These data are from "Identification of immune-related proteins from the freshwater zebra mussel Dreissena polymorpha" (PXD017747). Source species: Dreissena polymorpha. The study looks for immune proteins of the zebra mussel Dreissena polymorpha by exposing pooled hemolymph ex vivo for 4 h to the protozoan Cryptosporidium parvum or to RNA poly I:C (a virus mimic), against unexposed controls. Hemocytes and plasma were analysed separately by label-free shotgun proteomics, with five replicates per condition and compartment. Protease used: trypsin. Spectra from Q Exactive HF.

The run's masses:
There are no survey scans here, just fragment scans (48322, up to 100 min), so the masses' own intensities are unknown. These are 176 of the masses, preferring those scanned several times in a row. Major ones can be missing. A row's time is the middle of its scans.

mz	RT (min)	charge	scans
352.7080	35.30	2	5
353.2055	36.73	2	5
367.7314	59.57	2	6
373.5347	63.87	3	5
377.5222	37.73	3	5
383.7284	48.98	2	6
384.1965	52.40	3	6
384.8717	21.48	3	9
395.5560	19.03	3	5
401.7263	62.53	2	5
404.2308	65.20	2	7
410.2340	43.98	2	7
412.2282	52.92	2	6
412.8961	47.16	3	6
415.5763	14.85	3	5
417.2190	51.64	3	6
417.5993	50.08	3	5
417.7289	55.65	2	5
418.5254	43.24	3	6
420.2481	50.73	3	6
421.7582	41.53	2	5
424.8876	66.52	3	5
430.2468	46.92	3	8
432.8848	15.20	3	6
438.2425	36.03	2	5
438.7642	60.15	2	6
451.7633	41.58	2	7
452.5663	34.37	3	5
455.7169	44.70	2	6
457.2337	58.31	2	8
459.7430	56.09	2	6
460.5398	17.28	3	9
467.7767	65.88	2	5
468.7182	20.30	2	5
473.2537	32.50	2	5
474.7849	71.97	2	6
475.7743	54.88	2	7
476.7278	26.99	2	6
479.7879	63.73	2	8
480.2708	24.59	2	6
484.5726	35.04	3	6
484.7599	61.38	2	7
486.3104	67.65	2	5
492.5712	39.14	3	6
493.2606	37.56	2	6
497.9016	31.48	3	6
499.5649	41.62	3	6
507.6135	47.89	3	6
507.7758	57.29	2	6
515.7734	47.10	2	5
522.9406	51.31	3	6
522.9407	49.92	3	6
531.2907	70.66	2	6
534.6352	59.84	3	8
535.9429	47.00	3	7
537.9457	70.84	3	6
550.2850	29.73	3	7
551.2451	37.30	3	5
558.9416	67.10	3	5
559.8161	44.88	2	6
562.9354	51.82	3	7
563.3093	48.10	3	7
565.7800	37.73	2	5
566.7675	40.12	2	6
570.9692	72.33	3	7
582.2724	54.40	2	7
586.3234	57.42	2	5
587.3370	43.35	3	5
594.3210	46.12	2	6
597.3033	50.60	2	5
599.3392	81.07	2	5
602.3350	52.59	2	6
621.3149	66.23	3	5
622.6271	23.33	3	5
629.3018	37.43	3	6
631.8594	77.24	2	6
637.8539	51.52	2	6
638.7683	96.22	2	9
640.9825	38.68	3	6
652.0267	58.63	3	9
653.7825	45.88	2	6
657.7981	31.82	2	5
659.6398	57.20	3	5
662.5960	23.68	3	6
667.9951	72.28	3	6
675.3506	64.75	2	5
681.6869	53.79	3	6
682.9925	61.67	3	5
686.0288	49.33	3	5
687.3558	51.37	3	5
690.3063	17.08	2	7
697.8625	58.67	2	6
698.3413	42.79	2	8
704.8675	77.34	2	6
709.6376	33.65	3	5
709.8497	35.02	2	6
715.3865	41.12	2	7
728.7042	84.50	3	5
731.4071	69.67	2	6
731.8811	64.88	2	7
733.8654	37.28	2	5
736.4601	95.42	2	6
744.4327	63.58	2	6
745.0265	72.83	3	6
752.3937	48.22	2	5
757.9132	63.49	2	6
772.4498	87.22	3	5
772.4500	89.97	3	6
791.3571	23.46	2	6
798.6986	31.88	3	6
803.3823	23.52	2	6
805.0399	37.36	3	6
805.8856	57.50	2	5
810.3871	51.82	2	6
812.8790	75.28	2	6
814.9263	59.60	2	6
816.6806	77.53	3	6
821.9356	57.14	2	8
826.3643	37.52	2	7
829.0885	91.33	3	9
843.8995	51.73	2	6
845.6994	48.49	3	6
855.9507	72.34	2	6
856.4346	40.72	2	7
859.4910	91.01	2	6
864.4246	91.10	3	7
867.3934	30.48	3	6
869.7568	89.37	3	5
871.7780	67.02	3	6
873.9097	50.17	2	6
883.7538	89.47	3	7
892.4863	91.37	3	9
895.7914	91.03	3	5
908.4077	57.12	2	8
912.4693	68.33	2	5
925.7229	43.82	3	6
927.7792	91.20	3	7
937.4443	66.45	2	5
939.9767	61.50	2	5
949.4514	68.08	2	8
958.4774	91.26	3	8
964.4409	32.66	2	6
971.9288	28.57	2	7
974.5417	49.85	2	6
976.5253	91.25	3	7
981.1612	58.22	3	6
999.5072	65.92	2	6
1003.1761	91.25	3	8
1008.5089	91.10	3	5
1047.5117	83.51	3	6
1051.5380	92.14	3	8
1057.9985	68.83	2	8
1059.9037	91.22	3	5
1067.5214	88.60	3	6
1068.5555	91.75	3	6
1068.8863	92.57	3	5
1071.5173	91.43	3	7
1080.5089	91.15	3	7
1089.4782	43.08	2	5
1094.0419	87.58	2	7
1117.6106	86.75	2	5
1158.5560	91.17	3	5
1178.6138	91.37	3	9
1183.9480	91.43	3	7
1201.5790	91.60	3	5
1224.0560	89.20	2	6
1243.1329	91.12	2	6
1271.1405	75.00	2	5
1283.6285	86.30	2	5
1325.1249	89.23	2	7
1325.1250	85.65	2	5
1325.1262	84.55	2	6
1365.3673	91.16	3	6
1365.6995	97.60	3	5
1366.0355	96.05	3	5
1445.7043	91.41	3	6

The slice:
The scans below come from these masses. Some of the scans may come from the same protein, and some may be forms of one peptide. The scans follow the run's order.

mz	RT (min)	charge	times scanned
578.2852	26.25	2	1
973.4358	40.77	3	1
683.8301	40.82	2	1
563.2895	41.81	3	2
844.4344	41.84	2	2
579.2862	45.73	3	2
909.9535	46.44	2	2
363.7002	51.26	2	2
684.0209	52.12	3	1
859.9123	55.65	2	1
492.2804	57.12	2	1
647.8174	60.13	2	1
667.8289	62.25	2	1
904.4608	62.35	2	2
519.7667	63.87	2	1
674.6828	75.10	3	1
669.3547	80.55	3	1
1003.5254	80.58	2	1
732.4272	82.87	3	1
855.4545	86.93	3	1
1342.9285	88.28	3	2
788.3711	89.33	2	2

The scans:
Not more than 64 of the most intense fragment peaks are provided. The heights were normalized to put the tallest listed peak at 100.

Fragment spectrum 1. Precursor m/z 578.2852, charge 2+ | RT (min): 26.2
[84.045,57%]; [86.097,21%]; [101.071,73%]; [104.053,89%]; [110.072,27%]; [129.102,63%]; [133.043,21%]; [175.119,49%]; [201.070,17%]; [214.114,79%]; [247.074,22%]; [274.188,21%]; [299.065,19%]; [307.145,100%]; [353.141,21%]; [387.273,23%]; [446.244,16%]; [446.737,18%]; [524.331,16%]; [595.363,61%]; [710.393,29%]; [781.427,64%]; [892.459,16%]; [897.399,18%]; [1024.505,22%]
Fragment ions:
- y1 +R, 175.119
- y2 +V, 274.188
- y3 +I, 387.273
- y4 +H, 524.331
- y5 +A, 595.363
- y6 +D, 710.393
- y7 +A, 781.427
- y9 +DQ, 1024.505
- b2 +MD, 247.074
- y8-NH3, 892.459
- y8-H2O++, 446.244
- y8-NH3++, 446.737
- imm(Q-NH3), 84.045
- imm(L/I), 86.097
- imm(Q), 101.071
- imm(M), 104.053
- imm(H), 110.072
Best match: MDQADAHIVR
Reliability: 99%

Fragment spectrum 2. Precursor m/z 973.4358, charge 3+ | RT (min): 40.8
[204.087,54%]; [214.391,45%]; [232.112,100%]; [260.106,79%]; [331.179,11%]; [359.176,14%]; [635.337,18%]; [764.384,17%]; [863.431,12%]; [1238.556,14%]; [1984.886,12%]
Fragment ions:
- y6, 635.337
- y7 +E, 764.384
- y8 +V, 863.431
- y12, 1238.556
- b2 +C[Carbamidomethyl]V, 260.106
- b3 +V, 359.176
- a2, 232.112
- a3, 331.179
Best match: C[Carbamidomethyl]VVSEATGKPTC[Carbamidomethyl]VC[Carbamidomethyl]EGC[Carbamidomethyl]SAVEAQSTTK picked at isotope +2
Reliability: 60%
Other contenders: another sequence or form (prob. 40%)

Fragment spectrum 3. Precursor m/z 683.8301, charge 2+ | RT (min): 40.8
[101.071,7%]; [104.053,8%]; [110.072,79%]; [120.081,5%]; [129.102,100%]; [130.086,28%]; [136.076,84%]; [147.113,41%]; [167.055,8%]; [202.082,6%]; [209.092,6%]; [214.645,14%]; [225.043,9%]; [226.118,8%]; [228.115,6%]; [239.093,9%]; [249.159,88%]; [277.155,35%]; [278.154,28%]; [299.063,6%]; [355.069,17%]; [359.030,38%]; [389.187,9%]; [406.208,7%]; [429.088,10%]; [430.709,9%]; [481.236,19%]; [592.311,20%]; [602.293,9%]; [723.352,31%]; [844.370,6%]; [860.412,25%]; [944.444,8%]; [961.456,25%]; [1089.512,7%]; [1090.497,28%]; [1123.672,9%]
Fragment ions:
- y1 +K, 147.113
- y2 +M, 278.154
- y3 +Q, 406.208
- y5 +SV, 592.311
- y6 +M, 723.352
- y7 +H, 860.412
- y7++, 430.709
- y9 +ET, 1090.497
- y10++ +L, 602.293
- b2 +YL, 277.155
- b8, 961.456
- b8++, 481.236
- b9 +Q, 1089.512
- y1-H2O, 129.102
- y1-NH3, 130.086
- y3-NH3, 389.187
- y8-NH3, 944.444
- b7-H2O, 844.370
- a2, 249.159
- imm(Q), 101.071
- imm(M), 104.053
- imm(H), 110.072
- imm(Y), 136.076
Best match: YLETHMSVQMK
Reliability: 99%

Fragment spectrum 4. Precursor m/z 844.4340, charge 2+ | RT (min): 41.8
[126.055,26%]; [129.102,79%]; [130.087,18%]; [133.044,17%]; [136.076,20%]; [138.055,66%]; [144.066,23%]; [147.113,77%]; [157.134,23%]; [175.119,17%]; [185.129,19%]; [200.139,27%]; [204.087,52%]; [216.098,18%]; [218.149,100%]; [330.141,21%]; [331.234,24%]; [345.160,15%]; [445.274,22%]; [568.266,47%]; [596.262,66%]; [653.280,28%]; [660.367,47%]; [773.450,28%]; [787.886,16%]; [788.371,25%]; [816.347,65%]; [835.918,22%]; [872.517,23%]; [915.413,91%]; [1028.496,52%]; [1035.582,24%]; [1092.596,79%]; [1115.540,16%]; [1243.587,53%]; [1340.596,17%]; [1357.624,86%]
Fragment ions:
- y1 +K, 147.113
- y2 +A, 218.149
- y3 +I, 331.234
- y4 +N, 445.274
- y7 +SGA, 660.367
- y8 +L, 773.450
- y9 +V, 872.517
- y10 +Y, 1035.582
- y11 +G, 1092.596
- y15++, 787.886
- b2 +IA, 185.129
- b3 +C[Carbamidomethyl], 345.160
- b5 +NH, 596.262
- b6 +G, 653.280
- b7 +Y, 816.347
- b8 +V, 915.413
- b9 +L, 1028.496
- b10 +S, 1115.540
- b12 +GA, 1243.587
- b13 +N, 1357.624
- y1-H2O, 129.102
- y1-NH3, 130.087
- y2-H2O, 200.139
- b13-NH3, 1340.596
- a2, 157.134
- a5, 568.266
- precursor-NH3++, 835.918
- internal SGA, 216.098
- internal SGAN, 330.141
- imm(C(cam)), 133.044
- imm(Y), 136.076
Best match: IAC[Carbamidomethyl]NHGYVLSGANIAK
Reliability: 99%

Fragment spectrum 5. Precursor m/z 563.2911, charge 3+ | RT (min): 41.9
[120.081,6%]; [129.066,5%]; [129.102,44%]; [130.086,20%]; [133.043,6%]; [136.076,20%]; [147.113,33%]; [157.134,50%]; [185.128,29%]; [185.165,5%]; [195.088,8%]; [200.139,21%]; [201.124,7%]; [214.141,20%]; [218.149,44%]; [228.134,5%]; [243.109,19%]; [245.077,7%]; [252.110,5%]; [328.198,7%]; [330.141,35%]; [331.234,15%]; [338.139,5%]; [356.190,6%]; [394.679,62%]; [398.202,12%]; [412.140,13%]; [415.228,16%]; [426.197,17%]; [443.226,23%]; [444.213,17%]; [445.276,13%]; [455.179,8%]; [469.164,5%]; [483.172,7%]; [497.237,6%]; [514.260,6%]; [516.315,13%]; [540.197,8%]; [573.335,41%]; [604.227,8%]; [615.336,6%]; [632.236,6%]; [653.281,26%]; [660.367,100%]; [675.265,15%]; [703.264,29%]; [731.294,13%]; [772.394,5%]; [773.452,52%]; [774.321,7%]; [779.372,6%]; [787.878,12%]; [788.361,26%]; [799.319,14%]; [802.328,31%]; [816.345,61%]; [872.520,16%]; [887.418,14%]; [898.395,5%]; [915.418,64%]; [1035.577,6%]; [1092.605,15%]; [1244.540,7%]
The same neutral mass as scan 4, in a different charge state and at about the same time. Recurring here: that scan's y2, y3, y4, y7, y8, y9, y10 and y11.
Fragment ions:
- y1 +K, 147.113
- y2 +A, 218.149
- y3 +I, 331.234
- y4 +N, 445.276
- y5 +A, 516.315
- y6 +G, 573.335
- y7 +S, 660.367
- y8 +L, 773.452
- y9 +V, 872.520
- y10 +Y, 1035.577
- y11 +G, 1092.605
- y12++ +H, 615.336
- b2 +IA, 185.128
- b6, 653.281
- b7 +Y, 816.345
- b8 +V, 915.418
- y1-H2O, 129.102
- y1-NH3, 130.086
- y2-H2O, 200.139
- y2-NH3, 201.124
- y15-NH3++, 779.372
- b7-NH3, 799.319
- b8-NH3, 898.395
- a2, 157.134
- a8, 887.418
- internal GA, 129.066
- internal HG, 195.088
- internal NI, 228.134
- internal GAN, 243.109
- internal NH, 252.110
- internal SGAN, 330.141
- internal GANI, 356.190
- internal C[Carbamidomethyl]NH, 412.140
- internal C[Carbamidomethyl]NHG, 469.164
- imm(C(cam)), 133.043
- imm(Y), 136.076
Best match: IAC[Carbamidomethyl]NHGYVLSGANIAK
Reliability: 99%

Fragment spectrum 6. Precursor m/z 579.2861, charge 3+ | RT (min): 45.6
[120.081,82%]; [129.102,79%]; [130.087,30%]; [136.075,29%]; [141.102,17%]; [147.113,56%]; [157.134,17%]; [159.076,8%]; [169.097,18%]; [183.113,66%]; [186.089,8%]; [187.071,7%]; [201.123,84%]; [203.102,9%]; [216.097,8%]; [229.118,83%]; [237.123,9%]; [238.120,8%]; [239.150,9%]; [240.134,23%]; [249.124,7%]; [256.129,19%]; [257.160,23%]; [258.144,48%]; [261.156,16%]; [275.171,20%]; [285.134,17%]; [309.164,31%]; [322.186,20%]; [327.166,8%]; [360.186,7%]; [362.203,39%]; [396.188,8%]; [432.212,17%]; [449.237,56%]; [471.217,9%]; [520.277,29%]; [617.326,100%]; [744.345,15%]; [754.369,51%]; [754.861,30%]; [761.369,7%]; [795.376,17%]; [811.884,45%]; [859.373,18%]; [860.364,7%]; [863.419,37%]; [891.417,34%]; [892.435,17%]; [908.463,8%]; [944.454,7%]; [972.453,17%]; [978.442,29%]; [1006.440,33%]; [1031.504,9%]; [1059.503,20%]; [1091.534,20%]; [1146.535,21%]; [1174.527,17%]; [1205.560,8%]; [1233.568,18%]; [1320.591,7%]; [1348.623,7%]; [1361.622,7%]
Fragment ions:
- y1 +K, 147.113
- y2 +Q, 275.171
- y3 +S, 362.203
- y4 +S, 449.237
- y5 +A, 520.277
- y6 +P, 617.326
- y6++, 309.164
- y13++, 754.369
- y14++ +D, 811.884
- b2 +LD, 229.118
- b8, 972.453
- b14++, 795.376
- y1-H2O, 129.102
- y1-NH3, 130.087
- y2-H2O, 257.160
- y2-NH3, 258.144
- y4-NH3, 432.212
- b4-H2O, 396.188
- a2, 201.123
- a8, 944.454
- internal PA-CO, 141.102
- internal AS, 159.076
- internal PA, 169.097
- internal AN, 186.089
- internal DA, 187.071
- internal SQ, 216.097
- internal PAS-H2O, 238.120
- internal PAS, 256.129
- internal PASSQ, 471.217
- imm(F), 120.081
Best match: LDANIREC[Carbamidomethyl]FPASSQK
Reliability: 99%

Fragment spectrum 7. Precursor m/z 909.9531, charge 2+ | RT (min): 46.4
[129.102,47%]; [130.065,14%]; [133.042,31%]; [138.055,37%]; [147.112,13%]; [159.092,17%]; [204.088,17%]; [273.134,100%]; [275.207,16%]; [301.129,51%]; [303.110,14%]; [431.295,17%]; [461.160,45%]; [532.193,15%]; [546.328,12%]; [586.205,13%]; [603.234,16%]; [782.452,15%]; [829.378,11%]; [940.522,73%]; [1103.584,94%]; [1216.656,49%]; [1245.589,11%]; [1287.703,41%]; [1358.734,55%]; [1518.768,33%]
Fragment ions:
- y1 +K, 147.112
- y2 +K, 275.207
- y4 +GV, 431.295
- y5 +D, 546.328
- y7 +HV, 782.452
- y9 +GT, 940.522
- y10 +Y, 1103.584
- y11 +L, 1216.656
- y12 +A, 1287.703
- y13 +A, 1358.734
- y14 +C[Carbamidomethyl], 1518.768
- b2 +NW, 301.129
- b3 +C[Carbamidomethyl], 461.160
- b4 +A, 532.193
- b5 +A, 603.234
- y1-H2O, 129.102
- b5-NH3, 586.205
- a2, 273.134
- internal C[Carbamidomethyl]AA, 303.110
- imm(C(cam)), 133.042
- imm(W), 159.092
Best match: NWC[Carbamidomethyl]AALYGTHVDGVKK
Reliability: 99%

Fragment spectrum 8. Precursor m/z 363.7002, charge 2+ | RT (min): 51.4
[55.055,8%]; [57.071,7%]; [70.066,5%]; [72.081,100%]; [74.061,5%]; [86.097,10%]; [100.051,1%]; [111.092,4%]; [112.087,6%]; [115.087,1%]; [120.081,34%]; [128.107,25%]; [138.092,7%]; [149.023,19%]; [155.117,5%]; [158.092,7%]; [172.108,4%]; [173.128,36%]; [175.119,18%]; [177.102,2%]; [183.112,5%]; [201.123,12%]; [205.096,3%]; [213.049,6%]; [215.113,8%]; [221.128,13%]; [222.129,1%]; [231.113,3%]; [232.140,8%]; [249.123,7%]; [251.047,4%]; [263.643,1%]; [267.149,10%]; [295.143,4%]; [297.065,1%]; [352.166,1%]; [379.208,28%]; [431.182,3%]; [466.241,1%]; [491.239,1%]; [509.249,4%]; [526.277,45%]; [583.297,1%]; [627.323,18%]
Fragment ions: none made
Best match: unknown

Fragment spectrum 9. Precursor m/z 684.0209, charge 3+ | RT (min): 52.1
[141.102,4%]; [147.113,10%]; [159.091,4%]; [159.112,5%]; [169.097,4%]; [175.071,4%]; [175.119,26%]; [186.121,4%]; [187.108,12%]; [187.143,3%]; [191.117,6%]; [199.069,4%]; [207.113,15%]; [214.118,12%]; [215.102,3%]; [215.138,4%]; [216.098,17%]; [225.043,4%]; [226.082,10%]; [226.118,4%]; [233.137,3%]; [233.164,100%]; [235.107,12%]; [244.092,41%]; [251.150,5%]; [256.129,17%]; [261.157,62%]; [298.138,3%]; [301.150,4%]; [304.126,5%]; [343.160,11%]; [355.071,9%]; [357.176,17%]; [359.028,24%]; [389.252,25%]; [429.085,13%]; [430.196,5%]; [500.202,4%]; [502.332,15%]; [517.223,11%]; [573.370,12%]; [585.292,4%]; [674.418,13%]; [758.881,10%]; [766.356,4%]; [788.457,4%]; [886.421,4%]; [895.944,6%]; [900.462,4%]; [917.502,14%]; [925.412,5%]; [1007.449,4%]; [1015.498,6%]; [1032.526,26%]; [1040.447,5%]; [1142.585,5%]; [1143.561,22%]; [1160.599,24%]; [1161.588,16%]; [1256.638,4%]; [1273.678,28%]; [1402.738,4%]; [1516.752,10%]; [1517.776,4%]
Fragment ions:
- y1 +K, 147.113
- y3 +KN, 389.252
- y4 +L, 502.332
- y5 +A, 573.370
- y6 +T, 674.418
- y7 +N, 788.457
- y8 +E, 917.502
- y9 +D, 1032.526
- y10 +Q, 1160.599
- y11 +I, 1273.678
- y13 +NE, 1516.752
- y13++, 758.881
- b2 +LF, 261.157
- y8-NH3, 900.462
- y9-NH3, 1015.498
- y10-H2O, 1142.585
- y10-NH3, 1143.561
- y11-NH3, 1256.638
- a2, 233.164
- internal SV-CO, 159.112
- internal SV-H2O, 169.097
- internal SS, 175.071
- internal VN-CO, 186.121
- internal SV, 187.108
- internal FS-CO, 207.113
- internal VN, 214.118
- internal NT, 216.098
- internal NE-H2O, 226.082
- internal FS, 235.107
- internal NE, 244.092
- internal SVN, 301.150
- internal VNE, 343.160
- internal NEI, 357.176
Best match: LFSSVNEIQDENTALKNK
Reliability: 99%

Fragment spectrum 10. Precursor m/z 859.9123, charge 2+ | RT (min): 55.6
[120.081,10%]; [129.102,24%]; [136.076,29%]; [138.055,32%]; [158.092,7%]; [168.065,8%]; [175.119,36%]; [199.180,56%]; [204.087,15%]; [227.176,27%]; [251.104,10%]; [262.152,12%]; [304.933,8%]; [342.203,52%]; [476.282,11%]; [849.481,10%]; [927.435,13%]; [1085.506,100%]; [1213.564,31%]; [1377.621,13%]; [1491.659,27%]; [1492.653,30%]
Fragment ions:
- y1 +R, 175.119
- y2 +S, 262.152
- y4 +TI, 476.282
- y7 +C[Carbamidomethyl]QY, 927.435
- y9 +GT, 1085.506
- y10 +Q, 1213.564
- y12 +DY, 1491.659
- b2 +LI, 227.176
- b3 +D, 342.203
- y1-NH3, 158.092
- a2, 199.180
- imm(Y), 136.076
- y12 isotope, 1492.653
Best match: LIDYQGTC[Carbamidomethyl]QYTISR picked at isotope +1
Reliability: 99%

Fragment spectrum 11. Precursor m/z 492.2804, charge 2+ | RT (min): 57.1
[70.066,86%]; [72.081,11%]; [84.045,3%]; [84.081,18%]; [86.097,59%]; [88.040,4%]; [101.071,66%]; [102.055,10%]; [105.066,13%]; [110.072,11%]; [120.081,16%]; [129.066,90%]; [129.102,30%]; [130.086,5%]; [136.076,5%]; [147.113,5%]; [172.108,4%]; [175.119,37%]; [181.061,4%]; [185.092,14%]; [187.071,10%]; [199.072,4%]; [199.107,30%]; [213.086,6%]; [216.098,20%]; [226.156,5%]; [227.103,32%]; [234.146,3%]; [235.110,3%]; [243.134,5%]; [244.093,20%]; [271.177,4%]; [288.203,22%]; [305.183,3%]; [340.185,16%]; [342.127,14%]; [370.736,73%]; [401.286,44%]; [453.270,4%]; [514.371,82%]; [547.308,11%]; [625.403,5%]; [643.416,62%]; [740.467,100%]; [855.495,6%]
Fragment ions:
- y1 +R, 175.119
- y2 +L, 288.203
- y3 +L, 401.286
- y4 +I, 514.371
- y5 +E, 643.416
- y6 +P, 740.467
- y6++, 370.736
- y7 +D, 855.495
- b2 +GA, 129.066
- b3 +D, 244.093
- y2-NH3, 271.177
- y5-H2O, 625.403
- a2, 101.071
- a3, 216.098
- internal DP-CO, 185.092
- internal AD, 187.071
- internal PE-CO, 199.107
- internal DP, 213.086
- internal PE, 227.103
- internal EI, 243.134
- internal PEI, 340.185
- internal DPE, 342.127
- internal PEIL, 453.270
- imm(P), 70.066
- imm(E-H2O), 84.045
- imm(L/I), 86.097
- imm(D), 88.040
- imm(E), 102.055
Best match: GADPEILLR
Reliability: 99%

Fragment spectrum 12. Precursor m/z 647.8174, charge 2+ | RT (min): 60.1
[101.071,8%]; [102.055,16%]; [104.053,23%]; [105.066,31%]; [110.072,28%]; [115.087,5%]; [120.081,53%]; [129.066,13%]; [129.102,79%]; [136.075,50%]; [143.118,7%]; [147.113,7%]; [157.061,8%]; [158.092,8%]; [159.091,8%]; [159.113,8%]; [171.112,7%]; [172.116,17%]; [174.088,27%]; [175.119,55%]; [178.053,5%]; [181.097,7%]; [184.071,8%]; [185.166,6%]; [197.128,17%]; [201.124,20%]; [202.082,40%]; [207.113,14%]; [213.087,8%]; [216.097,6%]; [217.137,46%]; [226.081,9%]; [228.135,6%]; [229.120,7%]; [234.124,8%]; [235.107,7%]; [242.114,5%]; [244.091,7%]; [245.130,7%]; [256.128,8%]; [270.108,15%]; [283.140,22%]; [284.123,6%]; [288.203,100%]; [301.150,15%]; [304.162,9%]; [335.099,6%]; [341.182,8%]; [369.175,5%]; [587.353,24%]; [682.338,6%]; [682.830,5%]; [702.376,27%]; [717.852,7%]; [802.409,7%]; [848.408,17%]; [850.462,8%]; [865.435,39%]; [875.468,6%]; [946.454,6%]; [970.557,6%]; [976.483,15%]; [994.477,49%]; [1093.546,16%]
Fragment ions:
- y1 +R, 175.119
- y2 +I, 288.203
- y5 +IAD, 587.353
- y6 +D, 702.376
- y7 +Y, 865.435
- y8 +E, 994.477
- y9 +V, 1093.546
- b2 +NS, 202.082
- b3 +V, 301.150
- y1-NH3, 158.092
- y7-NH3, 848.408
- y8-H2O, 976.483
- b2-H2O, 184.071
- b3-H2O, 283.140
- b3-NH3, 284.123
- a2, 174.088
- internal VE-CO, 201.124
- internal VE, 229.120
- imm(E), 102.055
- imm(Y), 136.075
Best match: NSVEYDIADIR
Reliability: 99%

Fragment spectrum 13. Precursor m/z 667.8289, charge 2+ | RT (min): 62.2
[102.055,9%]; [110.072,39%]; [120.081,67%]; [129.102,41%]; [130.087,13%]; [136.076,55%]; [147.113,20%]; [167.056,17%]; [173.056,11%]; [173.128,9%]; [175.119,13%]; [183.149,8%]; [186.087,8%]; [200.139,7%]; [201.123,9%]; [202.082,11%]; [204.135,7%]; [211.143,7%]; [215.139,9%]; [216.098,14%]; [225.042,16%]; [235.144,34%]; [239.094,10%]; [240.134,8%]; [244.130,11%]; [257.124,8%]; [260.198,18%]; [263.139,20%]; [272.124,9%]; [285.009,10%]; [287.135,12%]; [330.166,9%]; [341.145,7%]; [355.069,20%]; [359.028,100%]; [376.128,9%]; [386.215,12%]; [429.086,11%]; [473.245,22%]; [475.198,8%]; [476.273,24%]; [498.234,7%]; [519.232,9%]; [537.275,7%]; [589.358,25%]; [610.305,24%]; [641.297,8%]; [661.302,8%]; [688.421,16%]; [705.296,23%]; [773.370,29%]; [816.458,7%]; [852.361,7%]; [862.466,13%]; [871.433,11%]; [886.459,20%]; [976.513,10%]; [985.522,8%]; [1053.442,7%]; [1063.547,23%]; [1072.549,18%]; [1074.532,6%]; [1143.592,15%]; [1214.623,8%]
Fragment ions:
- y1 +K, 147.113
- y2 +G, 204.135
- y4 +YM, 498.234
- y5 +Y, 661.302
- y7 +PI, 871.433
- b2 +VY, 263.139
- y1-H2O, 129.102
- y1-NH3, 130.087
- a2, 235.144
- imm(E), 102.055
- imm(Y), 136.076
Best match: VYAEPIYYMGK picked at isotope +1
Reliability: 85%
Other contenders: another sequence or form (prob. 15%)

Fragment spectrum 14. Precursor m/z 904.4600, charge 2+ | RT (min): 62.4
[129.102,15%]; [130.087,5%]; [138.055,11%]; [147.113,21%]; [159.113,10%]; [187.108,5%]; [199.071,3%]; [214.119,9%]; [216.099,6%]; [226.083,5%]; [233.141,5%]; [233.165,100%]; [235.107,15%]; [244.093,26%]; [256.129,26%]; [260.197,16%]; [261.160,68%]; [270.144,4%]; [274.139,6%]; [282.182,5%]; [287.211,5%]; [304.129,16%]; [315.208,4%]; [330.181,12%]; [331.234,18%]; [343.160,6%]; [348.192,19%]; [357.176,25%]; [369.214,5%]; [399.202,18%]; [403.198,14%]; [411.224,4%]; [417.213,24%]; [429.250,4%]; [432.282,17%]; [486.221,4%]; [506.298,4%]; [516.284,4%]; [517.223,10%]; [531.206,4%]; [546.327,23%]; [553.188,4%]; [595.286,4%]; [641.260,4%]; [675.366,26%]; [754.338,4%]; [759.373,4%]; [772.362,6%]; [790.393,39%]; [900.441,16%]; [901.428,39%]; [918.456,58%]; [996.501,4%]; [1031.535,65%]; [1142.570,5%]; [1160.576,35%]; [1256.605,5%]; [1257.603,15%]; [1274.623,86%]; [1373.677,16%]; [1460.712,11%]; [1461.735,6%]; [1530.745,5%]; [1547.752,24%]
Compared with scan 9, the neutral mass is about 242.14 Da lighter. Recurring here: scan 9's b2 and y1. Moved by the same mass: scan 9's y4 to 260.197 (y2 here), y5 to 331.234 (y3 here), y6 to 432.282 (y4 here), y7 to 546.327 (y5 here), y8 to 675.366 (y6 here).
Fragment ions:
- y1 +K, 147.113
- y2 +L, 260.197
- y3 +A, 331.234
- y4 +T, 432.282
- y5 +N, 546.327
- y6 +E, 675.366
- y7 +D, 790.393
- y8 +Q, 918.456
- y9 +I, 1031.535
- y10 +E, 1160.576
- y11 +N, 1274.623
- y13 +SV, 1460.712
- y14 +S, 1547.752
- b2 +LF, 261.160
- b3 +S, 348.192
- y1-H2O, 129.102
- y1-NH3, 130.087
- y8-H2O, 900.441
- y8-NH3, 901.428
- y10-H2O, 1142.570
- y11-H2O, 1256.605
- y11-NH3, 1257.603
- b3-H2O, 330.181
- b4-H2O, 417.213
- b5-H2O, 516.284
- b7-H2O, 759.373
- a2, 233.165
- internal SV-CO, 159.113
- internal SV, 187.108
- internal VN, 214.119
- internal NT, 216.099
- internal NE-H2O, 226.083
- internal FS, 235.107
- internal NE, 244.093
- internal SSV-H2O, 256.129
- internal SSV, 274.139
- internal VNE, 343.160
- internal NEI, 357.176
- internal EIQD, 486.221
Best match: LFSSVNEIQDENTALK
Reliability: 99%

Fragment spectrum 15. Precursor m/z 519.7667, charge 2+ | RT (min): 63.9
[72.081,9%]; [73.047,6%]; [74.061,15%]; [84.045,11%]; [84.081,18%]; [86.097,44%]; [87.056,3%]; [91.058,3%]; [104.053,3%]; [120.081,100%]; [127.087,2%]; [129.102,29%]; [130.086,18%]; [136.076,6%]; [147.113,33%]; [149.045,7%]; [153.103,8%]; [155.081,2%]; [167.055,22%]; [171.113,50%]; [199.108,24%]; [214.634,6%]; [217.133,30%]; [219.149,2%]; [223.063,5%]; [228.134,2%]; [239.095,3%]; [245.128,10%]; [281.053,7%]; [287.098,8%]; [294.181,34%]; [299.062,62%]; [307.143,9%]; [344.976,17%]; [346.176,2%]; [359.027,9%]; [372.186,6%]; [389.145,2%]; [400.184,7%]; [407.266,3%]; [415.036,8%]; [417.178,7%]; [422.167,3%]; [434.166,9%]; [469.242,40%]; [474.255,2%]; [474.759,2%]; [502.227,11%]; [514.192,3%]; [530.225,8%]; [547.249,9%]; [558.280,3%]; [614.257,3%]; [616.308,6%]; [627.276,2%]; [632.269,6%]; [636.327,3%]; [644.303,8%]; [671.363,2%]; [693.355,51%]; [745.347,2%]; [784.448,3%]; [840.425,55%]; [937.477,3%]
Fragment ions:
- y1 +K, 147.113
- y2 +F, 294.181
- y3 +I, 407.266
- y6 +GDN, 693.355
- y7 +F, 840.425
- y8 +P, 937.477
- y8++, 469.242
- b2 +TP, 199.108
- b3 +F, 346.176
- b6 +GDN, 632.269
- b7 +I, 745.347
- y1-H2O, 129.102
- y1-NH3, 130.086
- b6-H2O, 614.257
- a1, 74.061
- a2, 171.113
- internal PF-CO, 217.133
- internal NI, 228.134
- internal PF, 245.128
- internal GDN, 287.098
- internal GDNI, 400.184
- internal PFGD, 417.178
- internal FGDN, 434.166
- internal PFGDNI, 644.303
- imm(K-NH3), 84.081
- imm(L/I), 86.097
- imm(N), 87.056
- imm(F), 120.081
Best match: TPFGDNIFK
Reliability: 99%

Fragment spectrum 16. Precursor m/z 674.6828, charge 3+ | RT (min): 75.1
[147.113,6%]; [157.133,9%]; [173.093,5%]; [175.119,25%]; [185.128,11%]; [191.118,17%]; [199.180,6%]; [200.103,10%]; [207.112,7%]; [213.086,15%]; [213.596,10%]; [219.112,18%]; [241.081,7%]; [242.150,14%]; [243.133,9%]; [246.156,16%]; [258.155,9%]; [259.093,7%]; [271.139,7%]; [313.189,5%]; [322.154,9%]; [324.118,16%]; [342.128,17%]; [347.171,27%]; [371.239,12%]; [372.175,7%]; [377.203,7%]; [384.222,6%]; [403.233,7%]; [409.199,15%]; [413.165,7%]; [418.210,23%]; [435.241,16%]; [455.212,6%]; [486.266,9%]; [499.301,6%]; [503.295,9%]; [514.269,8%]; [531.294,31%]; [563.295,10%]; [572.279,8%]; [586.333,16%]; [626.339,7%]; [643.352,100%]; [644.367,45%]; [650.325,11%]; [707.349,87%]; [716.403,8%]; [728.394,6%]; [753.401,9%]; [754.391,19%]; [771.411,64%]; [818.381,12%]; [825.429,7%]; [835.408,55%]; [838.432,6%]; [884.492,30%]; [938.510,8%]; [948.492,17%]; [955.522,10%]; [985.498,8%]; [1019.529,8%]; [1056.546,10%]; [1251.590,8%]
Fragment ions:
- y1 +R, 175.119
- y2 +M[Oxidation], 322.154
- y3 +L, 435.241
- y4 +Q, 563.295
- y5 +S, 650.325
- y6 +G, 707.349
- y7 +Q, 835.408
- y8 +L, 948.492
- y9 +A, 1019.529
- y15++, 838.432
- b2 +FA, 219.112
- b3 +Q, 347.171
- b4 +A, 418.210
- b5 +L, 531.294
- y2-CH4SO, 258.155
- y3-CH4SO, 371.239
- y4-CH4SO, 499.301
- y5-CH4SO, 586.333
- y6-CH4SO, 643.352
- y7-CH4SO, 771.411
- y7-NH3, 818.381
- y7-H2O++, 409.199
- y8-CH4SO, 884.492
- b5-NH3, 514.269
- b9-H2O, 985.498
- a2, 191.118
- a5, 503.295
- internal AL-CO, 157.133
- internal TA, 173.093
- internal AL, 185.128
- internal AQ, 200.103
- internal EE-H2O, 241.081
- internal LQ, 242.150
- internal IE, 243.133
- internal EE, 259.093
- internal AQA, 271.139
- internal QAL, 313.189
- internal IEE, 372.175
- internal AQAL, 384.222
Best match: FAQALIEETALQGSQLM[Oxidation]R
Reliability: 99%

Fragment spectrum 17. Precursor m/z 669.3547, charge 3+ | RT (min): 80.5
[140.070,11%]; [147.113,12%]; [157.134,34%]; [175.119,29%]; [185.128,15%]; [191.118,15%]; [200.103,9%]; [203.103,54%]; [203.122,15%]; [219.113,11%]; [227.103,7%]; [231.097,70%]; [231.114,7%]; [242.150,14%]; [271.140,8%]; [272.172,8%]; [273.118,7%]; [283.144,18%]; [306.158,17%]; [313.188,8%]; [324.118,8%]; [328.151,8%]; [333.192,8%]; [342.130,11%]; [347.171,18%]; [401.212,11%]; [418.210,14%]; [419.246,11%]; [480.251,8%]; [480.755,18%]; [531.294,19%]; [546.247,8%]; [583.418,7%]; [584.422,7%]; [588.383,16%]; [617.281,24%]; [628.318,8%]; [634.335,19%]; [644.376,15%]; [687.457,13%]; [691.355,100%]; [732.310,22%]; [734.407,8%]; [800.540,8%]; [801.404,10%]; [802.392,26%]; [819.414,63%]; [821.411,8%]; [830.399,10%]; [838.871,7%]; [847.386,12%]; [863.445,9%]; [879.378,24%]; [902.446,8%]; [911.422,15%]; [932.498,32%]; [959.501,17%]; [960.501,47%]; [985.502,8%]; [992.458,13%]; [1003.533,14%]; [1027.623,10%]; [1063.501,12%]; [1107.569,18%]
Relative to scan 16, the neutral mass is about 15.98 Da lighter. Shared peaks include scan 16's b2, b3, b4, b5 and y1. Shifted by that mass: scan 16's y3 to 419.246, y5 to 634.335, y6 to 691.355, y7 to 819.414, y8 to 932.498.
Fragment ions:
- y1 +R, 175.119
- y2 +M, 306.158
- y3 +L, 419.246
- y5 +SQ, 634.335
- y6 +G, 691.355
- y7 +Q, 819.414
- y8 +L, 932.498
- y9 +A, 1003.533
- b2 +FA, 219.113
- b3 +Q, 347.171
- b4 +A, 418.210
- b5 +L, 531.294
- b6 +I, 644.376
- y7-H2O, 801.404
- y7-NH3, 802.392
- b9-H2O, 985.502
- a2, 191.118
- internal AQA, 271.140
- internal QGS, 273.118
- internal QAL, 313.188
Best match: FAQALIEETALQGSQLMR
Reliability: 90%
Probably mixed in: MVVTGAAAEIALFDAC[Carbamidomethyl]NPR [z=3] - b2 231.114, y2 272.172, y4 546.247, y5 617.281, y6 732.310, y7 879.378, y8 992.458, y9 1063.501

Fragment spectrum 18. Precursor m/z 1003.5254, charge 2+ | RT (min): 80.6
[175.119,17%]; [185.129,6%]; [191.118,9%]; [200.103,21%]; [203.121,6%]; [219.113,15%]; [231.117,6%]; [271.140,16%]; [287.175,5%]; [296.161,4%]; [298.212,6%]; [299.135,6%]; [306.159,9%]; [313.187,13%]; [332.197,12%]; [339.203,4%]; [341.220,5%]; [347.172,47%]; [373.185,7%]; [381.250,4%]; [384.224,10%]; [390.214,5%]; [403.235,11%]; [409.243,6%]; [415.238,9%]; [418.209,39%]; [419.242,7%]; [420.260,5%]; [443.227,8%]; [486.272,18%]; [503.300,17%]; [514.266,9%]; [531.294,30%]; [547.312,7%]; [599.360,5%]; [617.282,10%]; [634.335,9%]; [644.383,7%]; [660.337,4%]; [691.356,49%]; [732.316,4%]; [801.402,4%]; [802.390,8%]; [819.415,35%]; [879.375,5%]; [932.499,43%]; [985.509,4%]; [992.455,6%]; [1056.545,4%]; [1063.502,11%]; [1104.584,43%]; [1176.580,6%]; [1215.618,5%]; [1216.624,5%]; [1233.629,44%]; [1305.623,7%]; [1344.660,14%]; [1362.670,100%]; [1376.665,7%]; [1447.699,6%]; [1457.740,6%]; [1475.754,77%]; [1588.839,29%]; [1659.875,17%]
The same neutral mass as scan 17, in a different charge state and at about the same time. The peaks in common include that scan's b6, y1, y2, y3, y5, y6, y7 and y8.
Fragment ions:
- y1 +R, 175.119
- y2 +M, 306.159
- y3 +L, 419.242
- y5 +SQ, 634.335
- y6 +G, 691.356
- y7 +Q, 819.415
- y8 +L, 932.499
- y10 +TA, 1104.584
- y11 +E, 1233.629
- y12 +E, 1362.670
- y13 +I, 1475.754
- y14 +L, 1588.839
- y15 +A, 1659.875
- b2 +FA, 219.113
- b3 +Q, 347.172
- b4 +A, 418.209
- b5 +L, 531.294
- b6 +I, 644.383
- y7-H2O, 801.402
- y7-NH3, 802.390
- y11-H2O, 1215.618
- y12-H2O, 1344.660
- y13-H2O, 1457.740
- b5-NH3, 514.266
- b9-H2O, 985.509
- b10-H2O, 1056.545
- a2, 191.118
- a4, 390.214
- a5, 503.300
- internal AL, 185.129
- internal AQ, 200.103
- internal AQA, 271.140
- internal ALI, 298.212
- internal QAL, 313.187
- internal AQAL, 384.224
- y11-H2O isotope, 1216.624
Best match: FAQALIEETALQGSQLMR
Reliability: 99%
Probably mixed in: MVVTGAAAEIALFDAC[Carbamidomethyl]NPR [z=2] - b2 231.117, y5 617.282, y7 879.375, y9 1063.502, y10 1176.580, y11 1305.623, y12 1376.665, y13 1447.699

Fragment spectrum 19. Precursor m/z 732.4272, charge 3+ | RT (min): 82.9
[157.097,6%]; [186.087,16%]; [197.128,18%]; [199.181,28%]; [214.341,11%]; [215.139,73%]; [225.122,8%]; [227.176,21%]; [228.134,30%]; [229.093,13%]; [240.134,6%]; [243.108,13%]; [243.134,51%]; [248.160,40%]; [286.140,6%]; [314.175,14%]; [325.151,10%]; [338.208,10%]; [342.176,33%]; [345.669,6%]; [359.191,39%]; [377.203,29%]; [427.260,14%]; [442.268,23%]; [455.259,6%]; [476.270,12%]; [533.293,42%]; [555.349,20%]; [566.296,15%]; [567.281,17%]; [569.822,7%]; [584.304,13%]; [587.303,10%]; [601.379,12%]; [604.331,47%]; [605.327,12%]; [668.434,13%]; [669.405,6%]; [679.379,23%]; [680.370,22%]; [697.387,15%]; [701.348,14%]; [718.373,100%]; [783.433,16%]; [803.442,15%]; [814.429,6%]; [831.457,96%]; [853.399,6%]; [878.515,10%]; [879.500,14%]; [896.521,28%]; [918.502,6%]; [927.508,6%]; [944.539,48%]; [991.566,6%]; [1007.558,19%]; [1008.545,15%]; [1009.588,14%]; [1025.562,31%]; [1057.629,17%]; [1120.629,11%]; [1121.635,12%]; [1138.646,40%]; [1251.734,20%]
Fragment ions:
- y2 +TK, 248.160
- y3 +E, 377.203
- y4 +V, 476.270
- y5 +G, 533.293
- y6 +A, 604.331
- y7 +N, 718.373
- y8 +L, 831.457
- y9 +L, 944.539
- y10 +L, 1057.629
- b2 +EL, 243.134
- b5 +INN, 584.304
- b6 +L, 697.387
- b8 +KA, 896.521
- b9 +E, 1025.562
- b10 +L, 1138.646
- b10++, 569.822
- b11 +L, 1251.734
- y3-H2O, 359.191
- y6-NH3, 587.303
- y7-NH3, 701.348
- y8-NH3, 814.429
- y9-NH3, 927.508
- b2-H2O, 225.122
- b3-H2O, 338.208
- b5-H2O, 566.296
- b5-NH3, 567.281
- b6-H2O, 679.379
- b8-H2O, 878.515
- b8-NH3, 879.500
- b9-H2O, 1007.558
- b10-H2O, 1120.629
- a2, 215.139
- internal GV, 157.097
- internal NA, 186.087
- internal LI-CO, 199.181
- internal LI, 227.176
- internal IN, 228.134
- internal NN, 229.093
- internal NAG, 243.108
- internal GVE, 286.140
- internal INN, 342.176
- internal LKAE, 442.268
- internal LINN, 455.259
- b10-H2O isotope, 1121.635
Best match: ELINNLKAELLLLNAGVETK
Reliability: 99%

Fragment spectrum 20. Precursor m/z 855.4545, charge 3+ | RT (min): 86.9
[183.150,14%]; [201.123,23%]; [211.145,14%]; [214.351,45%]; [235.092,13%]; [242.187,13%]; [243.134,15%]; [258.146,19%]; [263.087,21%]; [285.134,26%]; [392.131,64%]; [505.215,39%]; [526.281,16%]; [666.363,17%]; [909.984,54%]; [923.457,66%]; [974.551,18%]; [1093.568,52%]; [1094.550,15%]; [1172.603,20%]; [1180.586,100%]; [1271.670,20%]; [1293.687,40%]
Fragment ions:
- y5, 666.363
- y7 +QE, 923.457
- y9 +GI, 1093.568
- y10 +S, 1180.586
- y11 +I, 1293.687
- y16++, 909.984
- b2 +MM, 263.087
- b3 +E, 392.131
- b4 +L, 505.215
- b10, 1172.603
- b11 +V, 1271.670
- a2, 235.092
- internal PL-CO, 183.150
- internal LS, 201.123
- internal PL, 211.145
- internal LK, 242.187
- internal EL, 243.134
- internal ISG, 258.146
Best match: MMELLKPLSEVISGIQEFRESK
Reliability: 90%

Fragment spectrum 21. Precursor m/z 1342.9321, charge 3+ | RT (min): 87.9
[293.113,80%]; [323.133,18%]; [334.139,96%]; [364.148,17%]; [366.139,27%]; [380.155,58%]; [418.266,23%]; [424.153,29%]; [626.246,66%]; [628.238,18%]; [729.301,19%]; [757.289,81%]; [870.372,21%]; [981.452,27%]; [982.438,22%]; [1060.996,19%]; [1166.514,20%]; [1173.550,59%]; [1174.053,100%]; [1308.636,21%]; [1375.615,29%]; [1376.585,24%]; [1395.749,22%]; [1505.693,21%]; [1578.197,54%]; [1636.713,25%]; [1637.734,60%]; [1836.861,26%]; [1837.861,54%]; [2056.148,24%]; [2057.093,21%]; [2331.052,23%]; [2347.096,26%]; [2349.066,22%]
Fragment ions: none made
Best match: no confident match

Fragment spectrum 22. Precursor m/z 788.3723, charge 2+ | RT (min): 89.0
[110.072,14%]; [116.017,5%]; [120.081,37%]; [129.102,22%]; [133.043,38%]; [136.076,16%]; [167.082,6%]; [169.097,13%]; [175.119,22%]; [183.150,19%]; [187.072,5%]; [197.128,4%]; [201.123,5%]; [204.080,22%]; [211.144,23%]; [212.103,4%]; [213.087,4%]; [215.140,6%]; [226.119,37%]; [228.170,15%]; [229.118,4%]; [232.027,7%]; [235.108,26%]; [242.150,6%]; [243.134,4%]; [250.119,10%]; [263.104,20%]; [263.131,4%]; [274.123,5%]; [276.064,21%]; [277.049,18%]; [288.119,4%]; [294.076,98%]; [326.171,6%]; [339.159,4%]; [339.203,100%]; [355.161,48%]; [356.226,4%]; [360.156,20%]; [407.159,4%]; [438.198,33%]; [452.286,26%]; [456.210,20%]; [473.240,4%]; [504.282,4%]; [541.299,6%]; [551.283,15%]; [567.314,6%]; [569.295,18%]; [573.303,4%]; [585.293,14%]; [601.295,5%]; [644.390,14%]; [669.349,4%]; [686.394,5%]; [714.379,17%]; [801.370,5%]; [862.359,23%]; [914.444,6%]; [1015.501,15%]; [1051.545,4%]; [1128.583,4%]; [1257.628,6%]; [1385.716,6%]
Fragment ions: none made
Best match: not identified

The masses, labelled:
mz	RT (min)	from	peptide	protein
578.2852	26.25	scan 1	MDQADAHIVR	Uncharacterized protein (A0A9D4DIW3)
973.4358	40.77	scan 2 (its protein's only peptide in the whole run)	C[Carbamidomethyl]VVSEATGKPTC[Carbamidomethyl]VC[Carbamidomethyl]EGC[Carbamidomethyl]SAVEAQSTTK picked at isotope +2 (uncertain)	Uncharacterized protein (A0A9D3Y5R8), if the peptide is right (rests on one peptide)
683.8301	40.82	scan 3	YLETHMSVQMK	Uncharacterized protein (A0A9D4DIW3)
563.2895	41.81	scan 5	IAC[Carbamidomethyl]NHGYVLSGANIAK	Uncharacterized protein (A0A9D4DIW3)
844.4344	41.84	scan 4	IAC[Carbamidomethyl]NHGYVLSGANIAK	Uncharacterized protein (A0A9D4DIW3)
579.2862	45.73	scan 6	LDANIREC[Carbamidomethyl]FPASSQK	Uncharacterized protein (A0A9D4R964)
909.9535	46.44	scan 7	NWC[Carbamidomethyl]AALYGTHVDGVKK	Uncharacterized protein (A0A9D4R964)
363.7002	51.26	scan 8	unknown	-
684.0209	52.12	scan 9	LFSSVNEIQDENTALKNK	Uncharacterized protein (A0A9D4DIW3)
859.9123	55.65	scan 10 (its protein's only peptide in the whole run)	LIDYQGTC[Carbamidomethyl]QYTISR picked at isotope +1	Uncharacterized protein (A0A9D3Y5R8) (rests on one peptide)
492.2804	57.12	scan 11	GADPEILLR	Uncharacterized protein (A0A9D4RMP5)
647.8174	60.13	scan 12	NSVEYDIADIR	Uncharacterized protein (A0A9D4DIW3)
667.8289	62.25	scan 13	VYAEPIYYMGK picked at isotope +1	Salivary lipocalin (A0A9D4IX11)
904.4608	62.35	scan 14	LFSSVNEIQDENTALK	Uncharacterized protein (A0A9D4DIW3)
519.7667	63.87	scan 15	TPFGDNIFK	Salivary lipocalin (A0A9D4IX11)
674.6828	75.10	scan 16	FAQALIEETALQGSQLM[Oxidation]R	Netrin module non-TIMP type domain-containing protein (A0A9D4H470)
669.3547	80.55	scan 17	FAQALIEETALQGSQLMR	Netrin module non-TIMP type domain-containing protein (A0A9D4H470)
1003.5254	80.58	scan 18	FAQALIEETALQGSQLMR	Netrin module non-TIMP type domain-containing protein (A0A9D4H470)
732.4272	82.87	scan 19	ELINNLKAELLLLNAGVETK	Uncharacterized protein (A0A9D4DIW3)
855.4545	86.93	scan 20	MMELLKPLSEVISGIQEFRESK	CAP N-terminal domain-containing protein (A0A9D3Z251)
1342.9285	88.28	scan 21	unknown	-
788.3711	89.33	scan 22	unknown	-

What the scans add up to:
- Scans 1, 3, 4, 5, 9, 12, 14 and 19: 7 peptides of Uncharacterized protein (DPMN_184286, A0A9D4DIW3). These scans cover residues 40-50, 105-122, 226-245, 270-280, 297-306 and 341-356 of its 615 residues.
- Scans 6 and 7: 2 peptides of Uncharacterized protein (DPMN_101509, A0A9D4R964). These scans cover residues 86-100 and 115-130 of its 144 residues.
- Scans 13 and 15: 2 peptides of Salivary lipocalin (DPMN_165829, A0A9D4IX11). These scans cover residues 79-87 and 125-135 of its 152 residues.